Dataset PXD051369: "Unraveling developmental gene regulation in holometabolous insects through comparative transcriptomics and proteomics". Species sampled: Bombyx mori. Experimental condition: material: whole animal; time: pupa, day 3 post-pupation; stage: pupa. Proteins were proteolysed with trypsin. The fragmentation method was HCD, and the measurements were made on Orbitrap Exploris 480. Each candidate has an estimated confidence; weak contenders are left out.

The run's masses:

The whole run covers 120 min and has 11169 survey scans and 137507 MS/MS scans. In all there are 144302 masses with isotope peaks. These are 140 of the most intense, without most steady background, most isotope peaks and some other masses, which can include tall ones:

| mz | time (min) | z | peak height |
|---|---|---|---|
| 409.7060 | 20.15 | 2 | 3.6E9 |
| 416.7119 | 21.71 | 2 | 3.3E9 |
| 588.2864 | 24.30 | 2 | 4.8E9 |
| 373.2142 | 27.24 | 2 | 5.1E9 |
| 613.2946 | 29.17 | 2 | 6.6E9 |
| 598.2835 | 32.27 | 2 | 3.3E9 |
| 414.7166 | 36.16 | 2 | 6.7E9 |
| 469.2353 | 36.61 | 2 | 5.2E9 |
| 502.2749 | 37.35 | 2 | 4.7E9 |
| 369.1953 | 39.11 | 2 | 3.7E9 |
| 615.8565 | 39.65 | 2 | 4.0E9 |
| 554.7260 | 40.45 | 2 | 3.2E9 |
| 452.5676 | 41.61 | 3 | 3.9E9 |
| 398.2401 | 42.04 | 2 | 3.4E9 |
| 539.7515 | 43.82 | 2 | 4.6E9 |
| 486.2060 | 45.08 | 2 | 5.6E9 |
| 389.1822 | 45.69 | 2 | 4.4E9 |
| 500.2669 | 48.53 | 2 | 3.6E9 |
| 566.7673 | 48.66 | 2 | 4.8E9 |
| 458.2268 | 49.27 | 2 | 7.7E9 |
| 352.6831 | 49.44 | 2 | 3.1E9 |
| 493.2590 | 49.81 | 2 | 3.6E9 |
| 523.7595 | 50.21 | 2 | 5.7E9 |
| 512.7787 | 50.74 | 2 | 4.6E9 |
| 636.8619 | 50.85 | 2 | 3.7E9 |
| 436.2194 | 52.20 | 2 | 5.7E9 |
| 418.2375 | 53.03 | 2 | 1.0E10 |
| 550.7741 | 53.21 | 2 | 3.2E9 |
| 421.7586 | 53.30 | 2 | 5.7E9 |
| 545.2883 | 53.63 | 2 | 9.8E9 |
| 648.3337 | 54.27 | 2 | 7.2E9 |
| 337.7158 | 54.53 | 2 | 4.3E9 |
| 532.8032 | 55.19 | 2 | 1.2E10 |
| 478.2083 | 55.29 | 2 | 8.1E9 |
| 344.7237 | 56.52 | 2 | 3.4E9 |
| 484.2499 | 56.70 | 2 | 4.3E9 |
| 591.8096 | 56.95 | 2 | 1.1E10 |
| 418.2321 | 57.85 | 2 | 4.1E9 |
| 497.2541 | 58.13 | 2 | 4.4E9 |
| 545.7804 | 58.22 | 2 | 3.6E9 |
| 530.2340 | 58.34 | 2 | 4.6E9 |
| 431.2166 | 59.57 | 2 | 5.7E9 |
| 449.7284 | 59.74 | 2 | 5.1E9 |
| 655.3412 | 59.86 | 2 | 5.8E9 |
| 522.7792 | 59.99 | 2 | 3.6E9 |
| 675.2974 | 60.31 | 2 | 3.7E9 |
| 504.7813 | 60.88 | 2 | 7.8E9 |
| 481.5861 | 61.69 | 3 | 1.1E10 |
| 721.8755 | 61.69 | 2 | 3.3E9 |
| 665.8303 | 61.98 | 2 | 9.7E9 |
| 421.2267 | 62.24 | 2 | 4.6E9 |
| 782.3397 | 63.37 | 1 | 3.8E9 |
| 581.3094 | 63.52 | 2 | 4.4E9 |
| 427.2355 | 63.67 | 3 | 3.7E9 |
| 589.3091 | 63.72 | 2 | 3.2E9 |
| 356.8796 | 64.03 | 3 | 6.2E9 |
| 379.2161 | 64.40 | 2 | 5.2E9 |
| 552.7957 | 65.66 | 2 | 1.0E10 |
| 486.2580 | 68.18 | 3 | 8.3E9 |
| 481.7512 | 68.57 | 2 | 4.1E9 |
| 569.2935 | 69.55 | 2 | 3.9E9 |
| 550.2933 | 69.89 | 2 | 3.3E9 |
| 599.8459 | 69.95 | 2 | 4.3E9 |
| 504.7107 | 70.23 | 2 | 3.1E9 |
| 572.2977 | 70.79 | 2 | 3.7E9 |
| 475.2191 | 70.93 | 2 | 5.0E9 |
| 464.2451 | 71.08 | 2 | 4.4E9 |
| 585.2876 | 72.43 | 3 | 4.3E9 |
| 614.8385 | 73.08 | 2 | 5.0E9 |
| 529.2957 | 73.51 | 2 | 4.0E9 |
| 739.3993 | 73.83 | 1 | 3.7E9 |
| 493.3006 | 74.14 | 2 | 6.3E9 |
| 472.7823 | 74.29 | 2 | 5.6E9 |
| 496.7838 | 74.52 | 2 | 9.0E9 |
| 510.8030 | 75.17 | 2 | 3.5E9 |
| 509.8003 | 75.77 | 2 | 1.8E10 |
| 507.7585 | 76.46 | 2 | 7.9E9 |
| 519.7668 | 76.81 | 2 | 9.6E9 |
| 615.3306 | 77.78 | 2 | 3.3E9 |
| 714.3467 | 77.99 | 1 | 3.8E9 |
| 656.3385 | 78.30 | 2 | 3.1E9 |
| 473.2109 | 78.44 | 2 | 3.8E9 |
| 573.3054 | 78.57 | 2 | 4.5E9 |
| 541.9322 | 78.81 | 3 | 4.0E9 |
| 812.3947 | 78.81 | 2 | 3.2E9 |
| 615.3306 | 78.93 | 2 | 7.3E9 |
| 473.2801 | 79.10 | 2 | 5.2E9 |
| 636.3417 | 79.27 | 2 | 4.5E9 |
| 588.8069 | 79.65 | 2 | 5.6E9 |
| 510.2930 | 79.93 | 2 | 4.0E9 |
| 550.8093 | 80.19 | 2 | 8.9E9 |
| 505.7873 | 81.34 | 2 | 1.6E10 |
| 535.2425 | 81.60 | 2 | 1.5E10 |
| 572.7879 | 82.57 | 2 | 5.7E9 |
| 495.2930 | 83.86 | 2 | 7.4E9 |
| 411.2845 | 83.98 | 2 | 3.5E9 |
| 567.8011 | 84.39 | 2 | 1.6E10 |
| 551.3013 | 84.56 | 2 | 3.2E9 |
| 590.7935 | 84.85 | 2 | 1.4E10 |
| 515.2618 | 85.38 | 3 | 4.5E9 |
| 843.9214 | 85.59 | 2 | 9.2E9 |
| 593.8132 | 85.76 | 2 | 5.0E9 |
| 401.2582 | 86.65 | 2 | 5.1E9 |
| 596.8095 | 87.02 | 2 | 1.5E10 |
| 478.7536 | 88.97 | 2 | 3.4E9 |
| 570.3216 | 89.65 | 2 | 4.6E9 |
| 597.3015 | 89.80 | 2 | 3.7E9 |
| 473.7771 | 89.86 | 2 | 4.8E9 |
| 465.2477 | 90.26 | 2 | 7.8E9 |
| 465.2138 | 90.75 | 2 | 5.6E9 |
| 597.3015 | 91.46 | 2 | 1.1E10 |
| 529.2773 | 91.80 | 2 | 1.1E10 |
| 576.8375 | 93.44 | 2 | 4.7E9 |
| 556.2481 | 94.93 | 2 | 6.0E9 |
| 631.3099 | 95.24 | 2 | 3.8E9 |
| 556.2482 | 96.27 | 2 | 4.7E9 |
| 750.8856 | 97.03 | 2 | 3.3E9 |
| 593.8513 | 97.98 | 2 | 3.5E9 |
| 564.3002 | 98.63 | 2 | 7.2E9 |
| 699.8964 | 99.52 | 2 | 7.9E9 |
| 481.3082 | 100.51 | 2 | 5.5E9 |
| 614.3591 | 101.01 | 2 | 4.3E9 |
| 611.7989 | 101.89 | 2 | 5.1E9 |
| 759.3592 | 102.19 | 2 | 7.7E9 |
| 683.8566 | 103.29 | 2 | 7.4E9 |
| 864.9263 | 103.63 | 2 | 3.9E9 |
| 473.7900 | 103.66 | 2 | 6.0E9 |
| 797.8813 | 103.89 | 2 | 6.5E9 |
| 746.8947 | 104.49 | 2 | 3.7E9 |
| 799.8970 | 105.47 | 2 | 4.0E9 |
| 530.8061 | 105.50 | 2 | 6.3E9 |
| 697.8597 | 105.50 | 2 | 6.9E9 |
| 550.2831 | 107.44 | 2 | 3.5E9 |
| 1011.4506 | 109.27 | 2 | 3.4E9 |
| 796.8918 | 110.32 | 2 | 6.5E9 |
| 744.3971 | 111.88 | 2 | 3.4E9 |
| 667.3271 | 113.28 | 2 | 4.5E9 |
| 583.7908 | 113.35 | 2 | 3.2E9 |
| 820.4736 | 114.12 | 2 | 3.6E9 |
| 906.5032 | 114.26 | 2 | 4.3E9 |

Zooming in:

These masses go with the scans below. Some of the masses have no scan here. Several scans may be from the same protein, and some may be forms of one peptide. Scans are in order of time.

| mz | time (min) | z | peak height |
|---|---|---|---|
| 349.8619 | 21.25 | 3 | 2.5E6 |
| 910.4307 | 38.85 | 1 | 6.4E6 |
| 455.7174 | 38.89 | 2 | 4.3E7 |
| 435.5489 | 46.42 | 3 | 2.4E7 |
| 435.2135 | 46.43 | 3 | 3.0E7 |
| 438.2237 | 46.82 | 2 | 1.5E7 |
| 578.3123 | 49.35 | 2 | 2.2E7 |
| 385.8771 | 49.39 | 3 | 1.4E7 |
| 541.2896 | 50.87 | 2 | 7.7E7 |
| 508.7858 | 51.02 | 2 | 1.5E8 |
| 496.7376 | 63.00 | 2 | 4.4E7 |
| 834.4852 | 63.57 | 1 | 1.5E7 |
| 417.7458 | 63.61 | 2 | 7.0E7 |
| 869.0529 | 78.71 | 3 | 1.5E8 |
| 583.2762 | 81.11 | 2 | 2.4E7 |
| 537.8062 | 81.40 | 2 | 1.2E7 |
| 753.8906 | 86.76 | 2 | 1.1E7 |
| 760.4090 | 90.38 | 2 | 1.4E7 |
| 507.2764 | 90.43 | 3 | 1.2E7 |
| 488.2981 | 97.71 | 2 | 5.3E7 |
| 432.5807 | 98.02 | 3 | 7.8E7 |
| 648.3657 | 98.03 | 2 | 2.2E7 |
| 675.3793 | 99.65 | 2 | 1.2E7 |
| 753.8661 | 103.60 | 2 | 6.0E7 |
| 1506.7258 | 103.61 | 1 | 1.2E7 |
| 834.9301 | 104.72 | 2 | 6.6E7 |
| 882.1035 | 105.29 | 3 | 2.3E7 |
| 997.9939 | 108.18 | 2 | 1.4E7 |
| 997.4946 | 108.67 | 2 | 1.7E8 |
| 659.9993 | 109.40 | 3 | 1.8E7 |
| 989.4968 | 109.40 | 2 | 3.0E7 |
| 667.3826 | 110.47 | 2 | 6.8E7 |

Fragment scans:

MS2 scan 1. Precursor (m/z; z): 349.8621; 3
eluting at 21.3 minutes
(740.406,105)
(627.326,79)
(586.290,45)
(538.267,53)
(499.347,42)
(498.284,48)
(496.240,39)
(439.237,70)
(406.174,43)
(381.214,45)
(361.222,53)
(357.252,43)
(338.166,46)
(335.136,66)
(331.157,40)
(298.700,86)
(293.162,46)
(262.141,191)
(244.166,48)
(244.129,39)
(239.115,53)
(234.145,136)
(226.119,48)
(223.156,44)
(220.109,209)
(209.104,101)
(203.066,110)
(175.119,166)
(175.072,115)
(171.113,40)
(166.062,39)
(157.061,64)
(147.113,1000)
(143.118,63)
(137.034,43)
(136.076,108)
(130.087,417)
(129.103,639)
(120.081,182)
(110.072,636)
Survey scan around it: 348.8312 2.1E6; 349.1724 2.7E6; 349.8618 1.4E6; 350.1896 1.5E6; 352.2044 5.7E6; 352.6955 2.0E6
Peak assignments:
110.072  immonium H
143.118  a2
171.113  b2
175.119  y1
293.162  y7+++
361.222  y3
439.237  y7++
498.284  y4
627.326  y5
740.406  y6
Ranked matches:
1) VAHLEHSVR - 0.99

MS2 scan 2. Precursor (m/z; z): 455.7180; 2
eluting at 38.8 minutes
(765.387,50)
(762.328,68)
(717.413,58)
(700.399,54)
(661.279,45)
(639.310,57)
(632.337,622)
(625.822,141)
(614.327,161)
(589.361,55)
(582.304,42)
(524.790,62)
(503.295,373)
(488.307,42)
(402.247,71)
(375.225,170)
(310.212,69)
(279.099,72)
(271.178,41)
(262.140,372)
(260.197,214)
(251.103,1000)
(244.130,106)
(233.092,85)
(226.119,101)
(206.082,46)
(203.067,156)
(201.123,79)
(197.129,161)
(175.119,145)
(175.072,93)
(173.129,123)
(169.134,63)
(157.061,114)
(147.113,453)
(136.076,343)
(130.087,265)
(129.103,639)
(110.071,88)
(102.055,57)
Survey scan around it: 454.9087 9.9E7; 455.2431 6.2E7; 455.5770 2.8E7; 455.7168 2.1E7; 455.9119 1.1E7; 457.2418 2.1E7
Peak assignments:
102.055  immonium E
136.076  immonium Y
175.119  y1
251.103  a2
271.178  y2-NH3
279.099  b2
402.247  y3
503.295  y4
614.327  y5-H2O
632.337  y5
Ranked matches:
1) DYETNLR - 0.95
Likely also present: ISDSDKQTILDK, 3+, precursor 454.91. Ions: y1 147.113, b2 201.123, y2 262.140, y3 375.225, y4 488.307, y5 589.361, y6 717.413

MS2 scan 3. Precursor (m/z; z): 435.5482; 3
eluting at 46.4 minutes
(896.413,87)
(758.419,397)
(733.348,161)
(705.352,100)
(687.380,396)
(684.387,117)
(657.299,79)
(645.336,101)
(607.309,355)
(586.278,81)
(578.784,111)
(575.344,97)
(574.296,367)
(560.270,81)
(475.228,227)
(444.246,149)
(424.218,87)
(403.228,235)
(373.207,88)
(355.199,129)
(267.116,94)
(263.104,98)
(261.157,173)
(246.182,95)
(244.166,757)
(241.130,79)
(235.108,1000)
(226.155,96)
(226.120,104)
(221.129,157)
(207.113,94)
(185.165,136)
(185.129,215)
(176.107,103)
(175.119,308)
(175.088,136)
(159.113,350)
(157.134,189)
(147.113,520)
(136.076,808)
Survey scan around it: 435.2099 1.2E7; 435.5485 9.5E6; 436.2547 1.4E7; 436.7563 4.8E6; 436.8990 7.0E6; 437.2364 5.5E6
Peak assignments:
136.076  immonium Y
147.113  y1
221.129  a2
261.157  y2
424.218  y3
578.784  y9++
705.352  a6
733.348  b6
Ranked matches:
1) FTRPAC[Carbamidomethyl]FYNK at M+1 - 0.80
2) something unlisted - 0.20

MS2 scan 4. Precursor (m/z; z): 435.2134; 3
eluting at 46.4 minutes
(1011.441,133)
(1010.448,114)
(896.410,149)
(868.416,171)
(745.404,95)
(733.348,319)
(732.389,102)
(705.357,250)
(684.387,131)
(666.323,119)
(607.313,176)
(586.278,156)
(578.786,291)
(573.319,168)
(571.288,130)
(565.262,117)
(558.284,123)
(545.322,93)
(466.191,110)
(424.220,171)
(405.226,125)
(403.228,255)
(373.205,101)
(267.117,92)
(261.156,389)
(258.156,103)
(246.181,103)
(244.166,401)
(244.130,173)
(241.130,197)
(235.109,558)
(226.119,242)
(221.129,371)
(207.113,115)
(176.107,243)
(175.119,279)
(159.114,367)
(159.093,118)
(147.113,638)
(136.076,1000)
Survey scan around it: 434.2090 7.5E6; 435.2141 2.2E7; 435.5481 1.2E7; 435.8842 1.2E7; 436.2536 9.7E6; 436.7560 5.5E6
Peak assignments:
136.076  immonium Y
147.113  y1
221.129  a2
244.130  y2-NH3
258.156  TR internal
261.156  y2
405.226  b3
424.220  y3
545.322  a5
571.288  y4
573.319  b5
578.786  y9++
705.357  a6
733.348  b6
Ranked matches:
1) FTRPAC[Carbamidomethyl]FYNK - 0.99

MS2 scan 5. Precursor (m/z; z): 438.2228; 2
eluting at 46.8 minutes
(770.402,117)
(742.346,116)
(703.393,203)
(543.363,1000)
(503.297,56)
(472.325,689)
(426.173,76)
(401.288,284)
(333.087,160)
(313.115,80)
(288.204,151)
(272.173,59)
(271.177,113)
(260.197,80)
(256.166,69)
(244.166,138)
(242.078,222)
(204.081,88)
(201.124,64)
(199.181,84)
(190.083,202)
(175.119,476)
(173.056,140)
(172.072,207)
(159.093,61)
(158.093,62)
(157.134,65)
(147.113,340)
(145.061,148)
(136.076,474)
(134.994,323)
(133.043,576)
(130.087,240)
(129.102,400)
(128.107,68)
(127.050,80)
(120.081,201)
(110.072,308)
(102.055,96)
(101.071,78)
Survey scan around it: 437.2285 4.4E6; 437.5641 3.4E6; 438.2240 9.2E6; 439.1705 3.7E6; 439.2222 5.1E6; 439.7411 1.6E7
Peak assignments:
133.043  immonium C(cam)
145.061  a2
158.093  y1-NH3
173.056  b2
175.119  y1
256.166  AAL internal
271.177  y2-NH3
288.204  y2
333.087  b3
401.288  y3
472.325  y4
543.363  y5
703.393  y6
Ranked matches:
1) DGC[Carbamidomethyl]AALIR - 0.99

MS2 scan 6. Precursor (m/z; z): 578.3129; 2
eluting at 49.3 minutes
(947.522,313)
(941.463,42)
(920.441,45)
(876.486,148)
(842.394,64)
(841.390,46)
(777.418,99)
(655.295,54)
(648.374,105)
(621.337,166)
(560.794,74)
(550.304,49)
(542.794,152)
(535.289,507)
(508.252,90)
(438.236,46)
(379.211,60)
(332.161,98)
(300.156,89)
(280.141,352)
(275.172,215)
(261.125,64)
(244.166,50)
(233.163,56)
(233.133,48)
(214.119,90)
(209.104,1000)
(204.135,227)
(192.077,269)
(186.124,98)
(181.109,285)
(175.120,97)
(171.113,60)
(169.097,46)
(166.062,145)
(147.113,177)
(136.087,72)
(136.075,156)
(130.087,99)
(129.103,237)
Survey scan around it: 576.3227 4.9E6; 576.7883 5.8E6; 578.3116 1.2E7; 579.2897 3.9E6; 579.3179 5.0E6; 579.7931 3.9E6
Peak assignments:
129.103  y1-H2O
130.087  y1-NH3
136.075  immonium Y
147.113  y1
171.113  AV internal
181.109  a2
186.124  y2-H2O
204.135  y2
209.104  b2
261.125  PY internal
275.172  y3
280.141  b3
300.156  AVE internal
332.161  PYA internal
379.211  b4
438.236  y4
508.252  b5
535.289  y5
542.794  y10++
621.337  b6
648.374  y6
777.418  y7
876.486  y8
947.522  y9
Ranked matches:
1) AHAVELPYAGK - 0.99

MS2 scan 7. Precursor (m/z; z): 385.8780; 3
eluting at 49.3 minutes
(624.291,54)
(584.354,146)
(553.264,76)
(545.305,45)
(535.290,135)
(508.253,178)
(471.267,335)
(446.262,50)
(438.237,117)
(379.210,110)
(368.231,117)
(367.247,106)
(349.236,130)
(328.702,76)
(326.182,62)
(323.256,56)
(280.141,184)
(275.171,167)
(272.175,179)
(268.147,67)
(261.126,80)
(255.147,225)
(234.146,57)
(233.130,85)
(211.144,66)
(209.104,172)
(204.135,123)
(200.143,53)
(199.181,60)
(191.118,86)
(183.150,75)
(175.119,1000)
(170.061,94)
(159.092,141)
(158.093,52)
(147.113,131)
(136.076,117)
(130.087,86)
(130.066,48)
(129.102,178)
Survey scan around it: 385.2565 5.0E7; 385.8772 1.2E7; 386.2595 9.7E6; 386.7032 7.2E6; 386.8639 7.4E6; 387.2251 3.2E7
The same neutral mass as scan 6, at another charge and at about the same time. The peaks in common include scan 6's b3, b4, b5, y1, y2, y3, y4 and y5.
Peak assignments:
129.102  y1-H2O
130.087  y1-NH3
136.076  immonium Y
147.113  y1
204.135  y2
209.104  b2
268.147  y5++
275.171  y3
280.141  b3
379.210  b4
438.237  y4
508.253  b5
535.290  y5
Ranked matches:
1) AHAVELPYAGK - 0.99

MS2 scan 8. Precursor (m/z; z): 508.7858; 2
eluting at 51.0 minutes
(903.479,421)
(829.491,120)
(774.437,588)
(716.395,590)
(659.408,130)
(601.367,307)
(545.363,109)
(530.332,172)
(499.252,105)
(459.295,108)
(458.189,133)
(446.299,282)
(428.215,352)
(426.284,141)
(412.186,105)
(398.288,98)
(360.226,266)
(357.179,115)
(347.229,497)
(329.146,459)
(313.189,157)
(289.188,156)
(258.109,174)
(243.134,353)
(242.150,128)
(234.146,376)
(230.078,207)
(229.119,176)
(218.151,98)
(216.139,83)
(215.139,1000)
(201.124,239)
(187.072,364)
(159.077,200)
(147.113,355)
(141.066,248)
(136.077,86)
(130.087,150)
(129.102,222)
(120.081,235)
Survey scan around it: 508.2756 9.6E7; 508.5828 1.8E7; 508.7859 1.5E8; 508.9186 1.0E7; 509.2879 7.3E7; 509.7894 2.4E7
Peak assignments: nothing assigned
Ranked matches: unassigned
Some peaks fit a peptide that may have been co-isolated: ADIDAAVAAAK, 2+, precursor 508.27. Ions: y1 147.113, b2 187.072, y2 218.151, y3 289.188, y4 360.226, y5 459.295, y6 530.332, y7 601.367, y8 716.395

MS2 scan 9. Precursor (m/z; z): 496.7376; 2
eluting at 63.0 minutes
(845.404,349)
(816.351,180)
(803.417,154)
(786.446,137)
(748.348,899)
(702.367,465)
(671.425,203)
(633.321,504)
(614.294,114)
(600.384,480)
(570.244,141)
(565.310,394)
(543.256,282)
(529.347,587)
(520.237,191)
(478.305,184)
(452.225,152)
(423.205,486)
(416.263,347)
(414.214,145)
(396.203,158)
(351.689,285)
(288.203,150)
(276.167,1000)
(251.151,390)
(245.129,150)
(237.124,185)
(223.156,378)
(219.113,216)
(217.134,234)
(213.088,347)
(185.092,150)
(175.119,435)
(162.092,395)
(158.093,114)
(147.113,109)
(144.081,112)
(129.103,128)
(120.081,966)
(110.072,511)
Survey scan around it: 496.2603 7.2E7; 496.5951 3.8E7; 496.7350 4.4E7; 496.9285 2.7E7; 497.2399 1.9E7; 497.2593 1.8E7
Peak assignments:
120.081  immonium F
158.093  y1-NH3
175.119  y1
185.092  PD-CO internal
213.088  PD internal
217.134  a2
245.129  b2
276.167  y2
423.205  y7++
520.237  y4
570.244  PDLED internal
633.321  y5
748.348  y6
845.404  y7
Ranked matches:
1) FPDLEDTR - 0.99
Likely also present: HIYEASDAALQLR, 3+, precursor 496.26. Ions: b2 251.151, y2 288.203, b3 414.214, y3 416.263, y4 529.347, b4 543.256, y5 600.384, b5 614.294, y6 671.425, y7 786.446, b7 816.351

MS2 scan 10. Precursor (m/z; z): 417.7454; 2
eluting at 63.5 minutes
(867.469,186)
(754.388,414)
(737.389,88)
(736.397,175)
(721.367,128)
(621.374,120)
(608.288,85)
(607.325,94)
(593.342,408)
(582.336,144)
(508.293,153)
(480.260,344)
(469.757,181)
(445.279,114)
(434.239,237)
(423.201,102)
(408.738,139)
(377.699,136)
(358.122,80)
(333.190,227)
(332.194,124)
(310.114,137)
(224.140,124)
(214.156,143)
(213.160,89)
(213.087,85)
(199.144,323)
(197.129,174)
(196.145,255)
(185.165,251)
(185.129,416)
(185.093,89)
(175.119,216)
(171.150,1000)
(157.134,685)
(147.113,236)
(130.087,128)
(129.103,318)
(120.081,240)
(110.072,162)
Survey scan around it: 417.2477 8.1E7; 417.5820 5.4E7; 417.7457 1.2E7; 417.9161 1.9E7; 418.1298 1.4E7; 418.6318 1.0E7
Peak assignments:
120.081  immonium F
175.119  y1
214.156  a2
224.140  b2-H2O
333.190  y3
408.738  precursor-H2O++
480.260  y4
593.342  y5
Ranked matches:
1) QLLFTGR - 0.98
Likely also present: VVIALGDHLNAK, 3+, precursor 417.25. Ions: y1 147.113, b2 199.144, y3 332.194, y4 445.279, y5 582.336, y7 754.388, y8 867.469

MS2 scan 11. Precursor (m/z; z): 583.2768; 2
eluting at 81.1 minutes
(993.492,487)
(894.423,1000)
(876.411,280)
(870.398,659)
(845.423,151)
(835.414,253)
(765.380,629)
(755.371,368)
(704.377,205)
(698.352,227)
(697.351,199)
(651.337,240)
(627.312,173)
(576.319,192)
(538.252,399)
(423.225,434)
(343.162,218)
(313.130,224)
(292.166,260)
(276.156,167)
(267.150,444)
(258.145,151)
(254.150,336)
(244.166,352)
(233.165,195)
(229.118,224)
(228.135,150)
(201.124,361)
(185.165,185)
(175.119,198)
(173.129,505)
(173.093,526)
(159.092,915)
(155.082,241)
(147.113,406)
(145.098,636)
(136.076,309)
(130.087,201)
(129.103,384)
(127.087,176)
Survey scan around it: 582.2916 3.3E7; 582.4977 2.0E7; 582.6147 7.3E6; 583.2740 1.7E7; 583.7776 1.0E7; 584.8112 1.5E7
Peak assignments:
129.103  y1-H2O
130.087  y1-NH3
147.113  y1
159.092  immonium W
244.166  y2
313.130  b3-H2O
576.319  y5
704.377  y6
835.414  y7
Ranked matches:
1) GSWMQAFNPK - 0.95

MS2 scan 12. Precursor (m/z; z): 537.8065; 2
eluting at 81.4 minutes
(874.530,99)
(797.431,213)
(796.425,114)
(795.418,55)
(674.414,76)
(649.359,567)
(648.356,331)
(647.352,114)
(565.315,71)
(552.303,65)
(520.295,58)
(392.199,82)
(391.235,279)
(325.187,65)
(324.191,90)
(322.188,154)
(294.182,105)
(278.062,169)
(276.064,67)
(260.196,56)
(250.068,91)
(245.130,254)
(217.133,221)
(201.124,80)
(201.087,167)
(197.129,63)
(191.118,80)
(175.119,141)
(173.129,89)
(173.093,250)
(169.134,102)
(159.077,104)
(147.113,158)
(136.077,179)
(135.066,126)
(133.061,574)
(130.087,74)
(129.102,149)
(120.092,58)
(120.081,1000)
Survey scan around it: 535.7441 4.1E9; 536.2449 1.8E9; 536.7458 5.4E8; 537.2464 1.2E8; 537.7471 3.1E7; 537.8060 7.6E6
Peak assignments:
129.102  y1-H2O
130.087  y1-NH3
147.113  y1
173.093  a2
201.087  b2
260.196  y2
674.414  y6
874.530  y8
Ranked matches:
1) AESLVESVLK - 0.40
2) EASISVEVLK - 0.40
3) something unlisted - 0.20

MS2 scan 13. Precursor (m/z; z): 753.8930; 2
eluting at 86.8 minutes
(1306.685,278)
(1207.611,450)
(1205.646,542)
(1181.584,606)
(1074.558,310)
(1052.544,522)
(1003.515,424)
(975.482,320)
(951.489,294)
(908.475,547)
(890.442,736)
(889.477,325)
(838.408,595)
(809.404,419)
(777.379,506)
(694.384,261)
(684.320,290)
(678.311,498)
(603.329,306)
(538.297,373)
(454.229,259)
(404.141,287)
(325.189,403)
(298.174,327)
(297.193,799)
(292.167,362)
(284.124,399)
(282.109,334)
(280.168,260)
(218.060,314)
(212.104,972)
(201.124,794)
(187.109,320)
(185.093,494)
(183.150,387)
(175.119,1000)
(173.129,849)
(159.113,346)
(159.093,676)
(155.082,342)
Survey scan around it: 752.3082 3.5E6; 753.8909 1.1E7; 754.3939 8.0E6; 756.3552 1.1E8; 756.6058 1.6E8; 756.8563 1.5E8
Peak assignments:
159.113  a2
187.109  b2
284.124  b3-H2O
603.329  y11++
694.384  y6
809.404  y7
908.475  y8
1205.646  y11
Ranked matches:
1) VSDPSIVDGDYKVL - 0.90

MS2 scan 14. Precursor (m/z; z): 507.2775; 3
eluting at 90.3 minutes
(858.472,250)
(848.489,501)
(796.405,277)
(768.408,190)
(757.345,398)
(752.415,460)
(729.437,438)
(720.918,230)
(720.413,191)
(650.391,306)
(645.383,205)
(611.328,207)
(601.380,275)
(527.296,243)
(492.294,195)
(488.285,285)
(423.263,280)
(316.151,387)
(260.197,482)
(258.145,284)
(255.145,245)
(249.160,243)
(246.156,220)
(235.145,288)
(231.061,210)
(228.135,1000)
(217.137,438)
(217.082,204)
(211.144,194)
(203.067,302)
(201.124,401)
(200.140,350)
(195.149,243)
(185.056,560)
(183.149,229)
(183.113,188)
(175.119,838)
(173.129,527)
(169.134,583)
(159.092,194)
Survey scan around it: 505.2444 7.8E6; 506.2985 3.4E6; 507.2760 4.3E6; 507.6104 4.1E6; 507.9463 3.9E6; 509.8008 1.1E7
Peak assignments:
203.067  a2
231.061  b2
260.197  y2
316.151  a3
423.263  y3
645.383  y10++
650.391  y5
757.345  b6
Ranked matches:
1) DDLREQLNLYLK - 0.90

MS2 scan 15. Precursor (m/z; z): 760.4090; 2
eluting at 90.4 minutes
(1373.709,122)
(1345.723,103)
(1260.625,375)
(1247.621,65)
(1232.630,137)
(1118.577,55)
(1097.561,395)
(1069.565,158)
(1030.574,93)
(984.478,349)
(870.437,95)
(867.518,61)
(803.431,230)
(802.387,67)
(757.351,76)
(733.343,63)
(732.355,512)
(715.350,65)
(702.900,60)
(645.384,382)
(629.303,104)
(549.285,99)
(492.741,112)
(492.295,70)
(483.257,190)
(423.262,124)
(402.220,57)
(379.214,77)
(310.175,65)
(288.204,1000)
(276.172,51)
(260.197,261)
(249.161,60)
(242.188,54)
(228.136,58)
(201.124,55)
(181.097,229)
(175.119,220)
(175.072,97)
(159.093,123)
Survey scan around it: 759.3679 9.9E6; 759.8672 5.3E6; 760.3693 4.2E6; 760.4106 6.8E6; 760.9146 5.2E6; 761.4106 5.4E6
The same neutral mass as scan 14, in a different charge state and at about the same time. The peaks in common include scan 14's b6, y2, y3 and y10++.
Peak assignments:
242.188  y2-H2O
260.197  y2
423.262  y3
492.741  b8++
549.285  b9++
645.384  y10++
702.900  y11++
757.351  b6
870.437  b7
984.478  b8
1069.565  a9
1097.561  b9
1232.630  a10
1260.625  b10
1345.723  a11
1373.709  b11
Ranked matches:
1) DDLREQLNLYLK - 0.99

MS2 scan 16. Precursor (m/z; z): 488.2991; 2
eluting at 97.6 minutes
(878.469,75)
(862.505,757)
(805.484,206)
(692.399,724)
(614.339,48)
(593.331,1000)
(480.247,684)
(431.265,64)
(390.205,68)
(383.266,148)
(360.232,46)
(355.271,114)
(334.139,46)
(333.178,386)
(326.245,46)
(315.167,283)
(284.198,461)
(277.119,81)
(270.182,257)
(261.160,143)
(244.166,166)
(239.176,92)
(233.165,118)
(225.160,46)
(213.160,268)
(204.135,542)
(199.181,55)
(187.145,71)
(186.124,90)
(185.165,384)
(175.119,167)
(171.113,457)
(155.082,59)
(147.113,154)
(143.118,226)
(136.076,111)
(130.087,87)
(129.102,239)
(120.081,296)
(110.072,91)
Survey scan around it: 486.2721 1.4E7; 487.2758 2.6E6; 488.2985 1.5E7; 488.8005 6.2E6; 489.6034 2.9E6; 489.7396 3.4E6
Peak assignments:
120.081  immonium F
129.102  y1-H2O
130.087  y1-NH3
143.118  a2
147.113  y1
171.113  b2
185.165  LV-CO internal
186.124  y2-H2O
204.135  y2
213.160  LV internal
233.165  LF-CO internal
261.160  LF internal
270.182  GLV internal
277.119  FE internal
284.198  b3
315.167  y3-H2O
326.245  LVL internal
333.178  y3
334.139  FEG internal
355.271  a4
383.266  b4
390.205  LFE internal
480.247  y4
593.331  y5
692.399  y6
805.484  y7
862.505  y8
Ranked matches:
1) LGLVLFEGK - 0.99

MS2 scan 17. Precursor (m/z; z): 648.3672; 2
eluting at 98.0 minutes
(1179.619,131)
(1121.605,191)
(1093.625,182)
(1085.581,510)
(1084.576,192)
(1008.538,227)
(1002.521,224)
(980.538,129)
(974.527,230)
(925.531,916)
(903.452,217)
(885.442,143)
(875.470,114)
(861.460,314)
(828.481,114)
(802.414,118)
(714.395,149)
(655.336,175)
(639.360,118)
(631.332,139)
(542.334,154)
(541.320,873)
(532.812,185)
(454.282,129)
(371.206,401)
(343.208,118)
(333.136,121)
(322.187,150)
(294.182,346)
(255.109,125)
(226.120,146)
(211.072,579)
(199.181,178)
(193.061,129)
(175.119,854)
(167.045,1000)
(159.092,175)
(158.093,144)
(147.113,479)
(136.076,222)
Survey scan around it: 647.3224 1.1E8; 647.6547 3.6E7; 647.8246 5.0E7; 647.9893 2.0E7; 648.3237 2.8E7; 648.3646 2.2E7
Peak assignments:
158.093  y1-NH3
175.119  y1
343.208  a3
371.206  b3
532.812  y8-NH3++
541.320  y8++
639.360  precursor-H2O++
714.395  b6
828.481  y6
861.460  b7
925.531  y7
980.538  a8
1008.538  b8
1093.625  a9
1121.605  b9
1179.619  y9-NH3
Ranked matches:
1) VDRPFVFFIR - 0.99

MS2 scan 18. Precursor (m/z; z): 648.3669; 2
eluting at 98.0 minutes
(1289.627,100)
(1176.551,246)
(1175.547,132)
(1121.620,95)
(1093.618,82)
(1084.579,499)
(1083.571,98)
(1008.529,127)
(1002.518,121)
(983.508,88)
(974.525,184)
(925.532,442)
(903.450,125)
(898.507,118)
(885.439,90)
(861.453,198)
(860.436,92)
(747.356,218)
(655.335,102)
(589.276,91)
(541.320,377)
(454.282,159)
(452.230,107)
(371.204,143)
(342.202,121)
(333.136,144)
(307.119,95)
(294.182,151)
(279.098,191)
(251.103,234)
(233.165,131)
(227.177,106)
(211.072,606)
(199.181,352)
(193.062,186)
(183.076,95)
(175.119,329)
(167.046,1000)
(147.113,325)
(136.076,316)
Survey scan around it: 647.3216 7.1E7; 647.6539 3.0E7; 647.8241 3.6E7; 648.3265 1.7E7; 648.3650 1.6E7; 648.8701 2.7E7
The same precursor as scan 17 and at about the same time. Shared peaks include that scan's b3, b8, b9, y1, y7 and y8++.
Peak assignments:
175.119  y1
371.204  b3
541.320  y8++
925.532  y7
1008.529  b8
1093.618  a9
1121.620  b9
Ranked matches:
1) VDRPFVFFIR - 0.99

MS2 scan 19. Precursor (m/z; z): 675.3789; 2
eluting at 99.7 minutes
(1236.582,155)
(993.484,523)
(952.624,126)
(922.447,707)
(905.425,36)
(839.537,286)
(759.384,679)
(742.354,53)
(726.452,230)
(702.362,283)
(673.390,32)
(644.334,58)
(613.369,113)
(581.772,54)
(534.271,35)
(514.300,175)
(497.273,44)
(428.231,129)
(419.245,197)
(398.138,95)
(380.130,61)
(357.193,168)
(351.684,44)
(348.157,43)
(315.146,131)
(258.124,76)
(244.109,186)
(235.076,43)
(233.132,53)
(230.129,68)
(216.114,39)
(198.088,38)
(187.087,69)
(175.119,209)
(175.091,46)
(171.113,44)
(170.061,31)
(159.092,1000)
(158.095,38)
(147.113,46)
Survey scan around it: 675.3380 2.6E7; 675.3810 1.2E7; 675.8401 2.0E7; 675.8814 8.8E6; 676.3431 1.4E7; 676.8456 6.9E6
Peak assignments:
158.095  y1-NH3
175.119  y1
348.157  SM[Oxidation]I internal
380.130  b3-H2O
398.138  b3
497.273  y4-NH3
514.300  y4
613.369  y5
673.390  b6-CH4SO
726.452  y6
839.537  y7
952.624  y8
Ranked matches:
1) YSM[Oxidation]ILLVPIER - 0.99
Likely also present: IGWAYGPADLMR, 2+, precursor 675.34. Ions: b2 171.113, b3 357.193, y3 419.245, b4 428.231, y4 534.271, y6 702.362, y7 759.384, y8 922.447, y9 993.484, y11 1236.582

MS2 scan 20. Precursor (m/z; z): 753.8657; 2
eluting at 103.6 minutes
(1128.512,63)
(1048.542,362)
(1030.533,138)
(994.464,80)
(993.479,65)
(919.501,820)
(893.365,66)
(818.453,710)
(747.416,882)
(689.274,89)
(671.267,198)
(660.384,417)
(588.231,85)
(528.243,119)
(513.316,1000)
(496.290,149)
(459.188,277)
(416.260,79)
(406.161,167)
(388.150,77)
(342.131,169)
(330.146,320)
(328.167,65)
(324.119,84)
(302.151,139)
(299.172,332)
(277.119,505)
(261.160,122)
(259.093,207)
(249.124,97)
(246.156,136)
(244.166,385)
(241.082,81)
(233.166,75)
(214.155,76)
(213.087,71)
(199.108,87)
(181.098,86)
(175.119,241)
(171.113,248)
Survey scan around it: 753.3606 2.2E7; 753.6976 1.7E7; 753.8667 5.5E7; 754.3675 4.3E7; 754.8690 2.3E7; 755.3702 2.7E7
Peak assignments:
171.113  GL internal
175.119  y1
241.082  EE-H2O internal
246.156  y2
249.124  FE-CO internal
259.093  EE internal
277.119  FE internal
302.151  a3
330.146  b3
388.150  FEE-H2O internal
406.161  FEE internal
416.260  y4
459.188  b4
496.290  y5-NH3
513.316  y5
588.231  b5
660.384  y6
671.267  b6-H2O
689.274  b6
747.416  y7
818.453  y8
919.501  y9
1030.533  y10-H2O
1048.542  y10
Ranked matches:
1) [Gln->pyro-Glu]-QAFEETASFPGLAR - 0.99

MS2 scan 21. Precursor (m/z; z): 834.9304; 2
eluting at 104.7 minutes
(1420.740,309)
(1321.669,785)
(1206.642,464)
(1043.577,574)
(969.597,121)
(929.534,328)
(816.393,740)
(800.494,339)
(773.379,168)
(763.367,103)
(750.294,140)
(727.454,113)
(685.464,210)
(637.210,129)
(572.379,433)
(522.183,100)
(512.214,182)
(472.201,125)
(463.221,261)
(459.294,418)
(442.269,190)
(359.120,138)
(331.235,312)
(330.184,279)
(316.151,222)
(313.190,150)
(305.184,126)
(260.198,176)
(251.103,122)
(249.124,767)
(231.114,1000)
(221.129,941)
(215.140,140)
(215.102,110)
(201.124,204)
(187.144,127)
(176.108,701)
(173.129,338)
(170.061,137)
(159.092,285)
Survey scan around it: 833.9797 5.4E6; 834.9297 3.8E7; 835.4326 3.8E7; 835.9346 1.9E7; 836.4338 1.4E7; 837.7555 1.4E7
Peak assignments:
173.129  TV-CO internal
201.124  TV internal
215.102  VD internal
221.129  a2
231.114  b2-H2O
249.124  b2
260.198  y2
313.190  IQA internal
316.151  TVD internal
330.184  b3-H2O
331.235  y3
359.120  NED internal
442.269  y4-NH3
459.294  y4
463.221  b4
522.183  DYNE internal
572.379  y5
685.464  y6
800.494  y7
929.534  y8
1043.577  y9
1206.642  y10
1321.669  y11
1420.740  y12
Ranked matches:
1) FTVDYNEDIIQALK - 0.99

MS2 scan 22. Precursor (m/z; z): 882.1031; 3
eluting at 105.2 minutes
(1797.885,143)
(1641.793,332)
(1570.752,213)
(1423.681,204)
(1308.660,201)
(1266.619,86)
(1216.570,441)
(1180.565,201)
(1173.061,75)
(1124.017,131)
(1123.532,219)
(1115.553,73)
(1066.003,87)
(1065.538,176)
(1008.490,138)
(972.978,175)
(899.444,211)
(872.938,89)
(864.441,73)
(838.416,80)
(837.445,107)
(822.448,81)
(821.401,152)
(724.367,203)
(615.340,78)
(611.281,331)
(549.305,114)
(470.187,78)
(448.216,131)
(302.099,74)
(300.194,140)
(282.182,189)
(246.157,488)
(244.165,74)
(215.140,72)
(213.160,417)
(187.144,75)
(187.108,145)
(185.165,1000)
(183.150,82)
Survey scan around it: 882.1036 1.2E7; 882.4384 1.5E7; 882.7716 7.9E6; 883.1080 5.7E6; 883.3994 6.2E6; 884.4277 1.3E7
Peak assignments:
185.165  a2
187.108  VS internal
213.160  b2
246.157  y2
282.182  b3-H2O
300.194  b3
302.099  DDA internal
448.216  y4
611.281  y5
724.367  y6
821.401  y14++
837.445  y7
899.444  y16++
972.978  y17++
1008.490  y18++
1065.538  y9
1066.003  y19++
1123.532  y20++
1173.061  y21++
1180.565  y10
1216.570  y22++
1308.660  y11
1423.681  y12
1570.752  y13
1641.793  y14
1797.885  y16
Ranked matches:
1) IVSVDDAFGVAFDKDNNLIYSDAR - 0.99

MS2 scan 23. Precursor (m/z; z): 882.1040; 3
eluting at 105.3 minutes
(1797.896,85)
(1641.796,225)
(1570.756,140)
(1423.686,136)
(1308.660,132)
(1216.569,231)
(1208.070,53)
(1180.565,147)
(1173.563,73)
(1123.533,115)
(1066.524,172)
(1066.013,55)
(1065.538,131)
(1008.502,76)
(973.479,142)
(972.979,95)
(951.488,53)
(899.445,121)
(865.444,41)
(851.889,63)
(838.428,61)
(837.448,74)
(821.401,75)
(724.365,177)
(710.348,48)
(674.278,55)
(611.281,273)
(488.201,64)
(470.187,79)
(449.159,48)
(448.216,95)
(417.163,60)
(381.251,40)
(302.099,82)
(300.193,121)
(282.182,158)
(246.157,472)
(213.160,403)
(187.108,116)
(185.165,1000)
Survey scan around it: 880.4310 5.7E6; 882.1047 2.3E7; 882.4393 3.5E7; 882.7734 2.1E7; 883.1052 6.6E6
The same precursor as scan 22 and at about the same time. Recurring here: scan 22's y14++, y16, y16++, y17++, y18++, y19++, y20++ and y22++.
Peak assignments:
185.165  a2
187.108  VS internal
213.160  b2
246.157  y2
282.182  b3-H2O
300.193  b3
302.099  DDA internal
381.251  b4-H2O
417.163  SVDD internal
448.216  y4
611.281  y5
724.365  y6
821.401  y14++
837.448  y7
899.445  y16++
951.488  y8
972.979  y17++
973.479  y17++ isotope
1008.502  y18++
1065.538  y9
1066.013  y19++
1123.533  y20++
1180.565  y10
1208.070  y22-NH3++
1216.569  y22++
1308.660  y11
1423.686  y12
1570.756  y13
1641.796  y14
1797.896  y16
Ranked matches:
1) IVSVDDAFGVAFDKDNNLIYSDAR - 0.99

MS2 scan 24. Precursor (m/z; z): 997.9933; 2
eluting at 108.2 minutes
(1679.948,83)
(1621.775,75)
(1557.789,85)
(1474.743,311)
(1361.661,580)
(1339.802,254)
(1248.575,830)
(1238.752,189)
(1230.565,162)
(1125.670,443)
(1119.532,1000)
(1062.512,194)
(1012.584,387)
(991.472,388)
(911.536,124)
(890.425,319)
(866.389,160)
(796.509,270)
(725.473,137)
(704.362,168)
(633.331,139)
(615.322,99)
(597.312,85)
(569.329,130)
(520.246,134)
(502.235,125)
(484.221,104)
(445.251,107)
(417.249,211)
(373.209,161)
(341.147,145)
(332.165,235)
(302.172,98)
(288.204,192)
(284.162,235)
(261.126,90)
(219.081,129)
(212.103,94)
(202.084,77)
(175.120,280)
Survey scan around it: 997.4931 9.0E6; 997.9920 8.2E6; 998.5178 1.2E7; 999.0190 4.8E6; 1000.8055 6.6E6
Peak assignments:
175.120  y1
219.081  AM[Oxidation] internal
261.126  M[Oxidation]L internal
284.162  b3-H2O
288.204  y2
302.172  b3
332.165  LAM[Oxidation] internal
373.209  b4
417.249  y3
445.251  LAM[Oxidation]L internal
502.235  b5-H2O
520.246  b5
569.329  b6-CH4SO
615.322  b6-H2O
633.331  b6
704.362  y6
890.425  y8
991.472  y9
1062.512  y10
1119.532  y11
1230.565  y12-H2O
1248.575  y12
1361.661  y13
1474.743  y14
1557.789  y15-CH4SO
1621.775  y15
Ranked matches:
1) STLAM[Oxidation]LLEGATGETADEIR at M+1 - 0.99

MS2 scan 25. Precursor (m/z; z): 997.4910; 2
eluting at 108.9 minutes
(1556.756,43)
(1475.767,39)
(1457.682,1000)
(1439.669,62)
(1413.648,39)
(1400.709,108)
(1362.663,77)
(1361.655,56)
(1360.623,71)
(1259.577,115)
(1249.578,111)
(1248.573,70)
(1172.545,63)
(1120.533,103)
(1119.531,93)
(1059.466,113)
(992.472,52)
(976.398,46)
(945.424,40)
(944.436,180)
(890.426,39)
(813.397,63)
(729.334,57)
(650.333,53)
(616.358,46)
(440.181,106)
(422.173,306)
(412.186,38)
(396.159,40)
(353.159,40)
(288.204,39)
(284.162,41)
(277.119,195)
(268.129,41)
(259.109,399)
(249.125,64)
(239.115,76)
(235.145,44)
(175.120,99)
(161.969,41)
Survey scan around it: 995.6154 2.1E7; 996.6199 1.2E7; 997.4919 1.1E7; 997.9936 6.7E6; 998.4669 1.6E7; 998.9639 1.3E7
Peak assignments:
175.120  y1
284.162  b3-H2O
288.204  y2
890.426  y8
1119.531  y11
1120.533  y11 isotope
1248.573  y12
1361.655  y13
1362.663  y13 isotope
Ranked matches:
1) STLAM[Oxidation]LLEGATGETADEIR - 0.90

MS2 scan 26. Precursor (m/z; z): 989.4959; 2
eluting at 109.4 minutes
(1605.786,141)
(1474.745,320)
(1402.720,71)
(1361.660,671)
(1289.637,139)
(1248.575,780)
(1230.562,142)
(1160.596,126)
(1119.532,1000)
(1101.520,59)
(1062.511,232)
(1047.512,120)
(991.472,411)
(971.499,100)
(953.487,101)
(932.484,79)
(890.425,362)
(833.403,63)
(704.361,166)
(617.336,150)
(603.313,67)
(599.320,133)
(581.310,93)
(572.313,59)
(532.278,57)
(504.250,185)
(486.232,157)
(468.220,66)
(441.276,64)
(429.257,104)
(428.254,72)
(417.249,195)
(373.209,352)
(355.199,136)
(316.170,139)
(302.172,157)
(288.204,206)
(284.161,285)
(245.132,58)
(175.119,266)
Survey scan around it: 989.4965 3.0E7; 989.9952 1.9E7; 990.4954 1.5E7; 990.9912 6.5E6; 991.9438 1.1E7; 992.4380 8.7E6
Against scan 25, the neutral mass is about 15.99 Da lighter. The peaks in common include that scan's y1, y2, y8, y11, y12 and y13.
Peak assignments:
175.119  y1
245.132  ML internal
284.161  b3-H2O
288.204  y2
302.172  b3
316.170  LAM internal
355.199  b4-H2O
373.209  b4
417.249  y3
429.257  LAML internal
504.250  b5
532.278  y4
599.320  b6-H2O
603.313  y5
617.336  b6
704.361  y6
833.403  y7
890.425  y8
991.472  y9
1062.511  y10
1101.520  y11-H2O
1119.532  y11
1230.562  y12-H2O
1248.575  y12
1361.660  y13
1474.745  y14
1605.786  y15
Ranked matches:
1) STLAMLLEGATGETADEIR - 0.99

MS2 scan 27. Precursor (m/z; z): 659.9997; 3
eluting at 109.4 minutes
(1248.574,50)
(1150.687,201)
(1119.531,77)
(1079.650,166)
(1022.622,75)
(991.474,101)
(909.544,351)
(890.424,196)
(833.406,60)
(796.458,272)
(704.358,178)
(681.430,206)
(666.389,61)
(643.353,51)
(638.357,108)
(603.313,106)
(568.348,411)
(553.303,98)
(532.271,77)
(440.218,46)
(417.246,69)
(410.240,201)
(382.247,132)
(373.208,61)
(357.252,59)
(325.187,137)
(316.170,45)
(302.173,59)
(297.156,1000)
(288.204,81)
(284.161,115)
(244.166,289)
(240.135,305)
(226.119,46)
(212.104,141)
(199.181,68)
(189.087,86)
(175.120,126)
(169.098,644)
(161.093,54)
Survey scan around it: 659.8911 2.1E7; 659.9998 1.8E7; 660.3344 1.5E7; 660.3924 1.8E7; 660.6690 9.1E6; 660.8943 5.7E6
The same neutral mass as scan 26, at another charge and at about the same time. The peaks in common include scan 26's y4, y5, y6, y7, y8, y9, y11 and y12.
Peak assignments:
161.093  a2
175.120  y1
189.087  b2
284.161  b3-H2O
288.204  y2
302.173  b3
316.170  LAM internal
373.208  b4
417.246  y3
532.271  y4
603.313  y5
704.358  y6
833.406  y7
890.424  y8
991.474  y9
1119.531  y11
1248.574  y12
Ranked matches:
1) STLAMLLEGATGETADEIR - 0.99

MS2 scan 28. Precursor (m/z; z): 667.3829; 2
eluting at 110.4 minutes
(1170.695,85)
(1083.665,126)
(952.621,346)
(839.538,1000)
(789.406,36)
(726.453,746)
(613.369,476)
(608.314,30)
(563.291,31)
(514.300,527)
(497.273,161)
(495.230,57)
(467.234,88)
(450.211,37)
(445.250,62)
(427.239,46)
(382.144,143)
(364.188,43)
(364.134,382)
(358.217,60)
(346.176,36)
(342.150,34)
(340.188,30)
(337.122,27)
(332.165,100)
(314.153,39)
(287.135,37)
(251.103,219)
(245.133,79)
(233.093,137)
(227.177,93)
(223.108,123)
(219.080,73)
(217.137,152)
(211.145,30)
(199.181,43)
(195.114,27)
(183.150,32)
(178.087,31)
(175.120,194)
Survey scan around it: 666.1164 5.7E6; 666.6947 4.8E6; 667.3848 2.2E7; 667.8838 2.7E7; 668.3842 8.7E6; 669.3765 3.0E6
Compared with scan 19, the neutral mass is about 15.99 Da lighter. Shared peaks include scan 19's y1, y4, y5, y6, y7 and y8. Moved by the same mass: that scan's b3 to 382.144.
Peak assignments:
175.120  y1
183.150  PI-CO internal
199.181  IL-CO internal
211.145  PI internal
217.137  MI-CO internal
219.080  SM internal
223.108  a2
227.177  IL internal
233.093  b2-H2O
245.133  MI internal
251.103  b2
287.135  y2-NH3
314.153  SMI-H2O internal
332.165  SMI internal
340.188  PIE internal
358.217  MIL internal
364.134  b3-H2O
382.144  b3
445.250  SMIL internal
467.234  a4
495.230  b4
497.273  y4-NH3
514.300  y4
608.314  b5
613.369  y5
726.453  y6
839.538  y7
952.621  y8
1083.665  y9
1170.695  y10
Ranked matches:
1) YSMILLVPIER - 0.99

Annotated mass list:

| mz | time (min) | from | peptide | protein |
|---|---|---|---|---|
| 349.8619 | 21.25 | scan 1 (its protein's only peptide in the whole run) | VAHLEHSVR | CCDC92/74 N-terminal domain-containing protein (A0A8R2DKV3) (rests on one peptide) |
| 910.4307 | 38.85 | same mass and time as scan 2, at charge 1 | DYETNLR | Serpin domain-containing protein (A0A8R2QXL9) |
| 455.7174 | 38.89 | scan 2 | DYETNLR | Serpin domain-containing protein (A0A8R2QXL9) |
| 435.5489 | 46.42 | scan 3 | FTRPAC[Carbamidomethyl]FYNK at M+1 (uncertain) | Serpin domain-containing protein (A0A8R2QXL9), if the peptide is right |
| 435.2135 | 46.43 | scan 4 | FTRPAC[Carbamidomethyl]FYNK | Serpin domain-containing protein (A0A8R2QXL9) |
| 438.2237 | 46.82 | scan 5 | DGC[Carbamidomethyl]AALIR | Serpin domain-containing protein (A0A8R2QXL9) |
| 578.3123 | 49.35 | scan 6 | AHAVELPYAGK | Serpin domain-containing protein (A0A8R2QXL9) |
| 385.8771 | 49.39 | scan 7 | AHAVELPYAGK | Serpin domain-containing protein (A0A8R2QXL9) |
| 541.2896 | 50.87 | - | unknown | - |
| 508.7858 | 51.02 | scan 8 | unknown | - |
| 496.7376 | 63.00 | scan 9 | FPDLEDTR | Ommochrome-binding protein-like (A0A8R2AL74) |
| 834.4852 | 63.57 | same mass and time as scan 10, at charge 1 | QLLFTGR | Serpin domain-containing protein (A0A8R2QXL9) |
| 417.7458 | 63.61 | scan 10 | QLLFTGR | Serpin domain-containing protein (A0A8R2QXL9) |
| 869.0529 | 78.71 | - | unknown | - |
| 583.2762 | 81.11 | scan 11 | GSWMQAFNPK | Serpin domain-containing protein (A0A8R2QXL9) |
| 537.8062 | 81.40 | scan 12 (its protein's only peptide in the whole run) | AESLVESVLK (only a guess) | Uroporphyrinogen-III synthase (A0A8R1WKT2), if the peptide is right (rests on one peptide) |
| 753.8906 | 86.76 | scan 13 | VSDPSIVDGDYKVL | Serpin domain-containing protein (A0A8R2QXL9) |
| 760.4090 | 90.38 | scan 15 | DDLREQLNLYLK | Serpin domain-containing protein (A0A8R2QXL9) |
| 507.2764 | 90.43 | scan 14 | DDLREQLNLYLK | Serpin domain-containing protein (A0A8R2QXL9) |
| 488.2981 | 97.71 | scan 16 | LGLVLFEGK | Serpin domain-containing protein (A0A8R2QXL9) |
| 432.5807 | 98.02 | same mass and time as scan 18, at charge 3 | VDRPFVFFIR | Serpin domain-containing protein (A0A8R2QXL9) |
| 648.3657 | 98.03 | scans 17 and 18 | VDRPFVFFIR | Serpin domain-containing protein (A0A8R2QXL9) |
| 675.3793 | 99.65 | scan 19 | YSM[Oxidation]ILLVPIER | Serpin domain-containing protein (A0A8R2QXL9) |
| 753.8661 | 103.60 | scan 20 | [Gln->pyro-Glu]-QAFEETASFPGLAR | Serpin domain-containing protein (A0A8R2QXL9) |
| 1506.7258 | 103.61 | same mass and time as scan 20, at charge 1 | [Gln->pyro-Glu]-QAFEETASFPGLAR | Serpin domain-containing protein (A0A8R2QXL9) |
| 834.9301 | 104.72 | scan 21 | FTVDYNEDIIQALK | Serpin domain-containing protein (A0A8R2QXL9) |
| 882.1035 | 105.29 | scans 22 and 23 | IVSVDDAFGVAFDKDNNLIYSDAR | Ommochrome-binding protein-like (A0A8R2AL74) |
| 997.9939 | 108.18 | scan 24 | STLAM[Oxidation]LLEGATGETADEIR at M+1 | Serpin domain-containing protein (A0A8R2QXL9) |
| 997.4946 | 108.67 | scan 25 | STLAM[Oxidation]LLEGATGETADEIR | Serpin domain-containing protein (A0A8R2QXL9) |
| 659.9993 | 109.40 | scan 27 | STLAMLLEGATGETADEIR | Serpin domain-containing protein (A0A8R2QXL9) |
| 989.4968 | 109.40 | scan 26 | STLAMLLEGATGETADEIR | Serpin domain-containing protein (A0A8R2QXL9) |
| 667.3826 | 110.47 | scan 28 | YSMILLVPIER | Serpin domain-containing protein (A0A8R2QXL9) |

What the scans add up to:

- Scans 2, 4, 5, 6, 7, 10, 11, 13, 14, 15, 16, 17, 18, 19, 20, 21, 24, 25, 26, 27 and 28: 14 peptides of Serpin domain-containing protein (693100, A0A8R2QXL9). These scans cover residues 358-371, 438-458, 518-536, 546-557, 585-591, 650-669, 694-704, 706-724, 750-763, 826-835 and 839-847 of its 873 residues. Scan 3 may belong here too.
- Scans 9, 22 and 23: 2 peptides of Ommochrome-binding protein-like (A0A8R2AL74). These scans cover residues 163-170 and 243-266 of its 277 residues.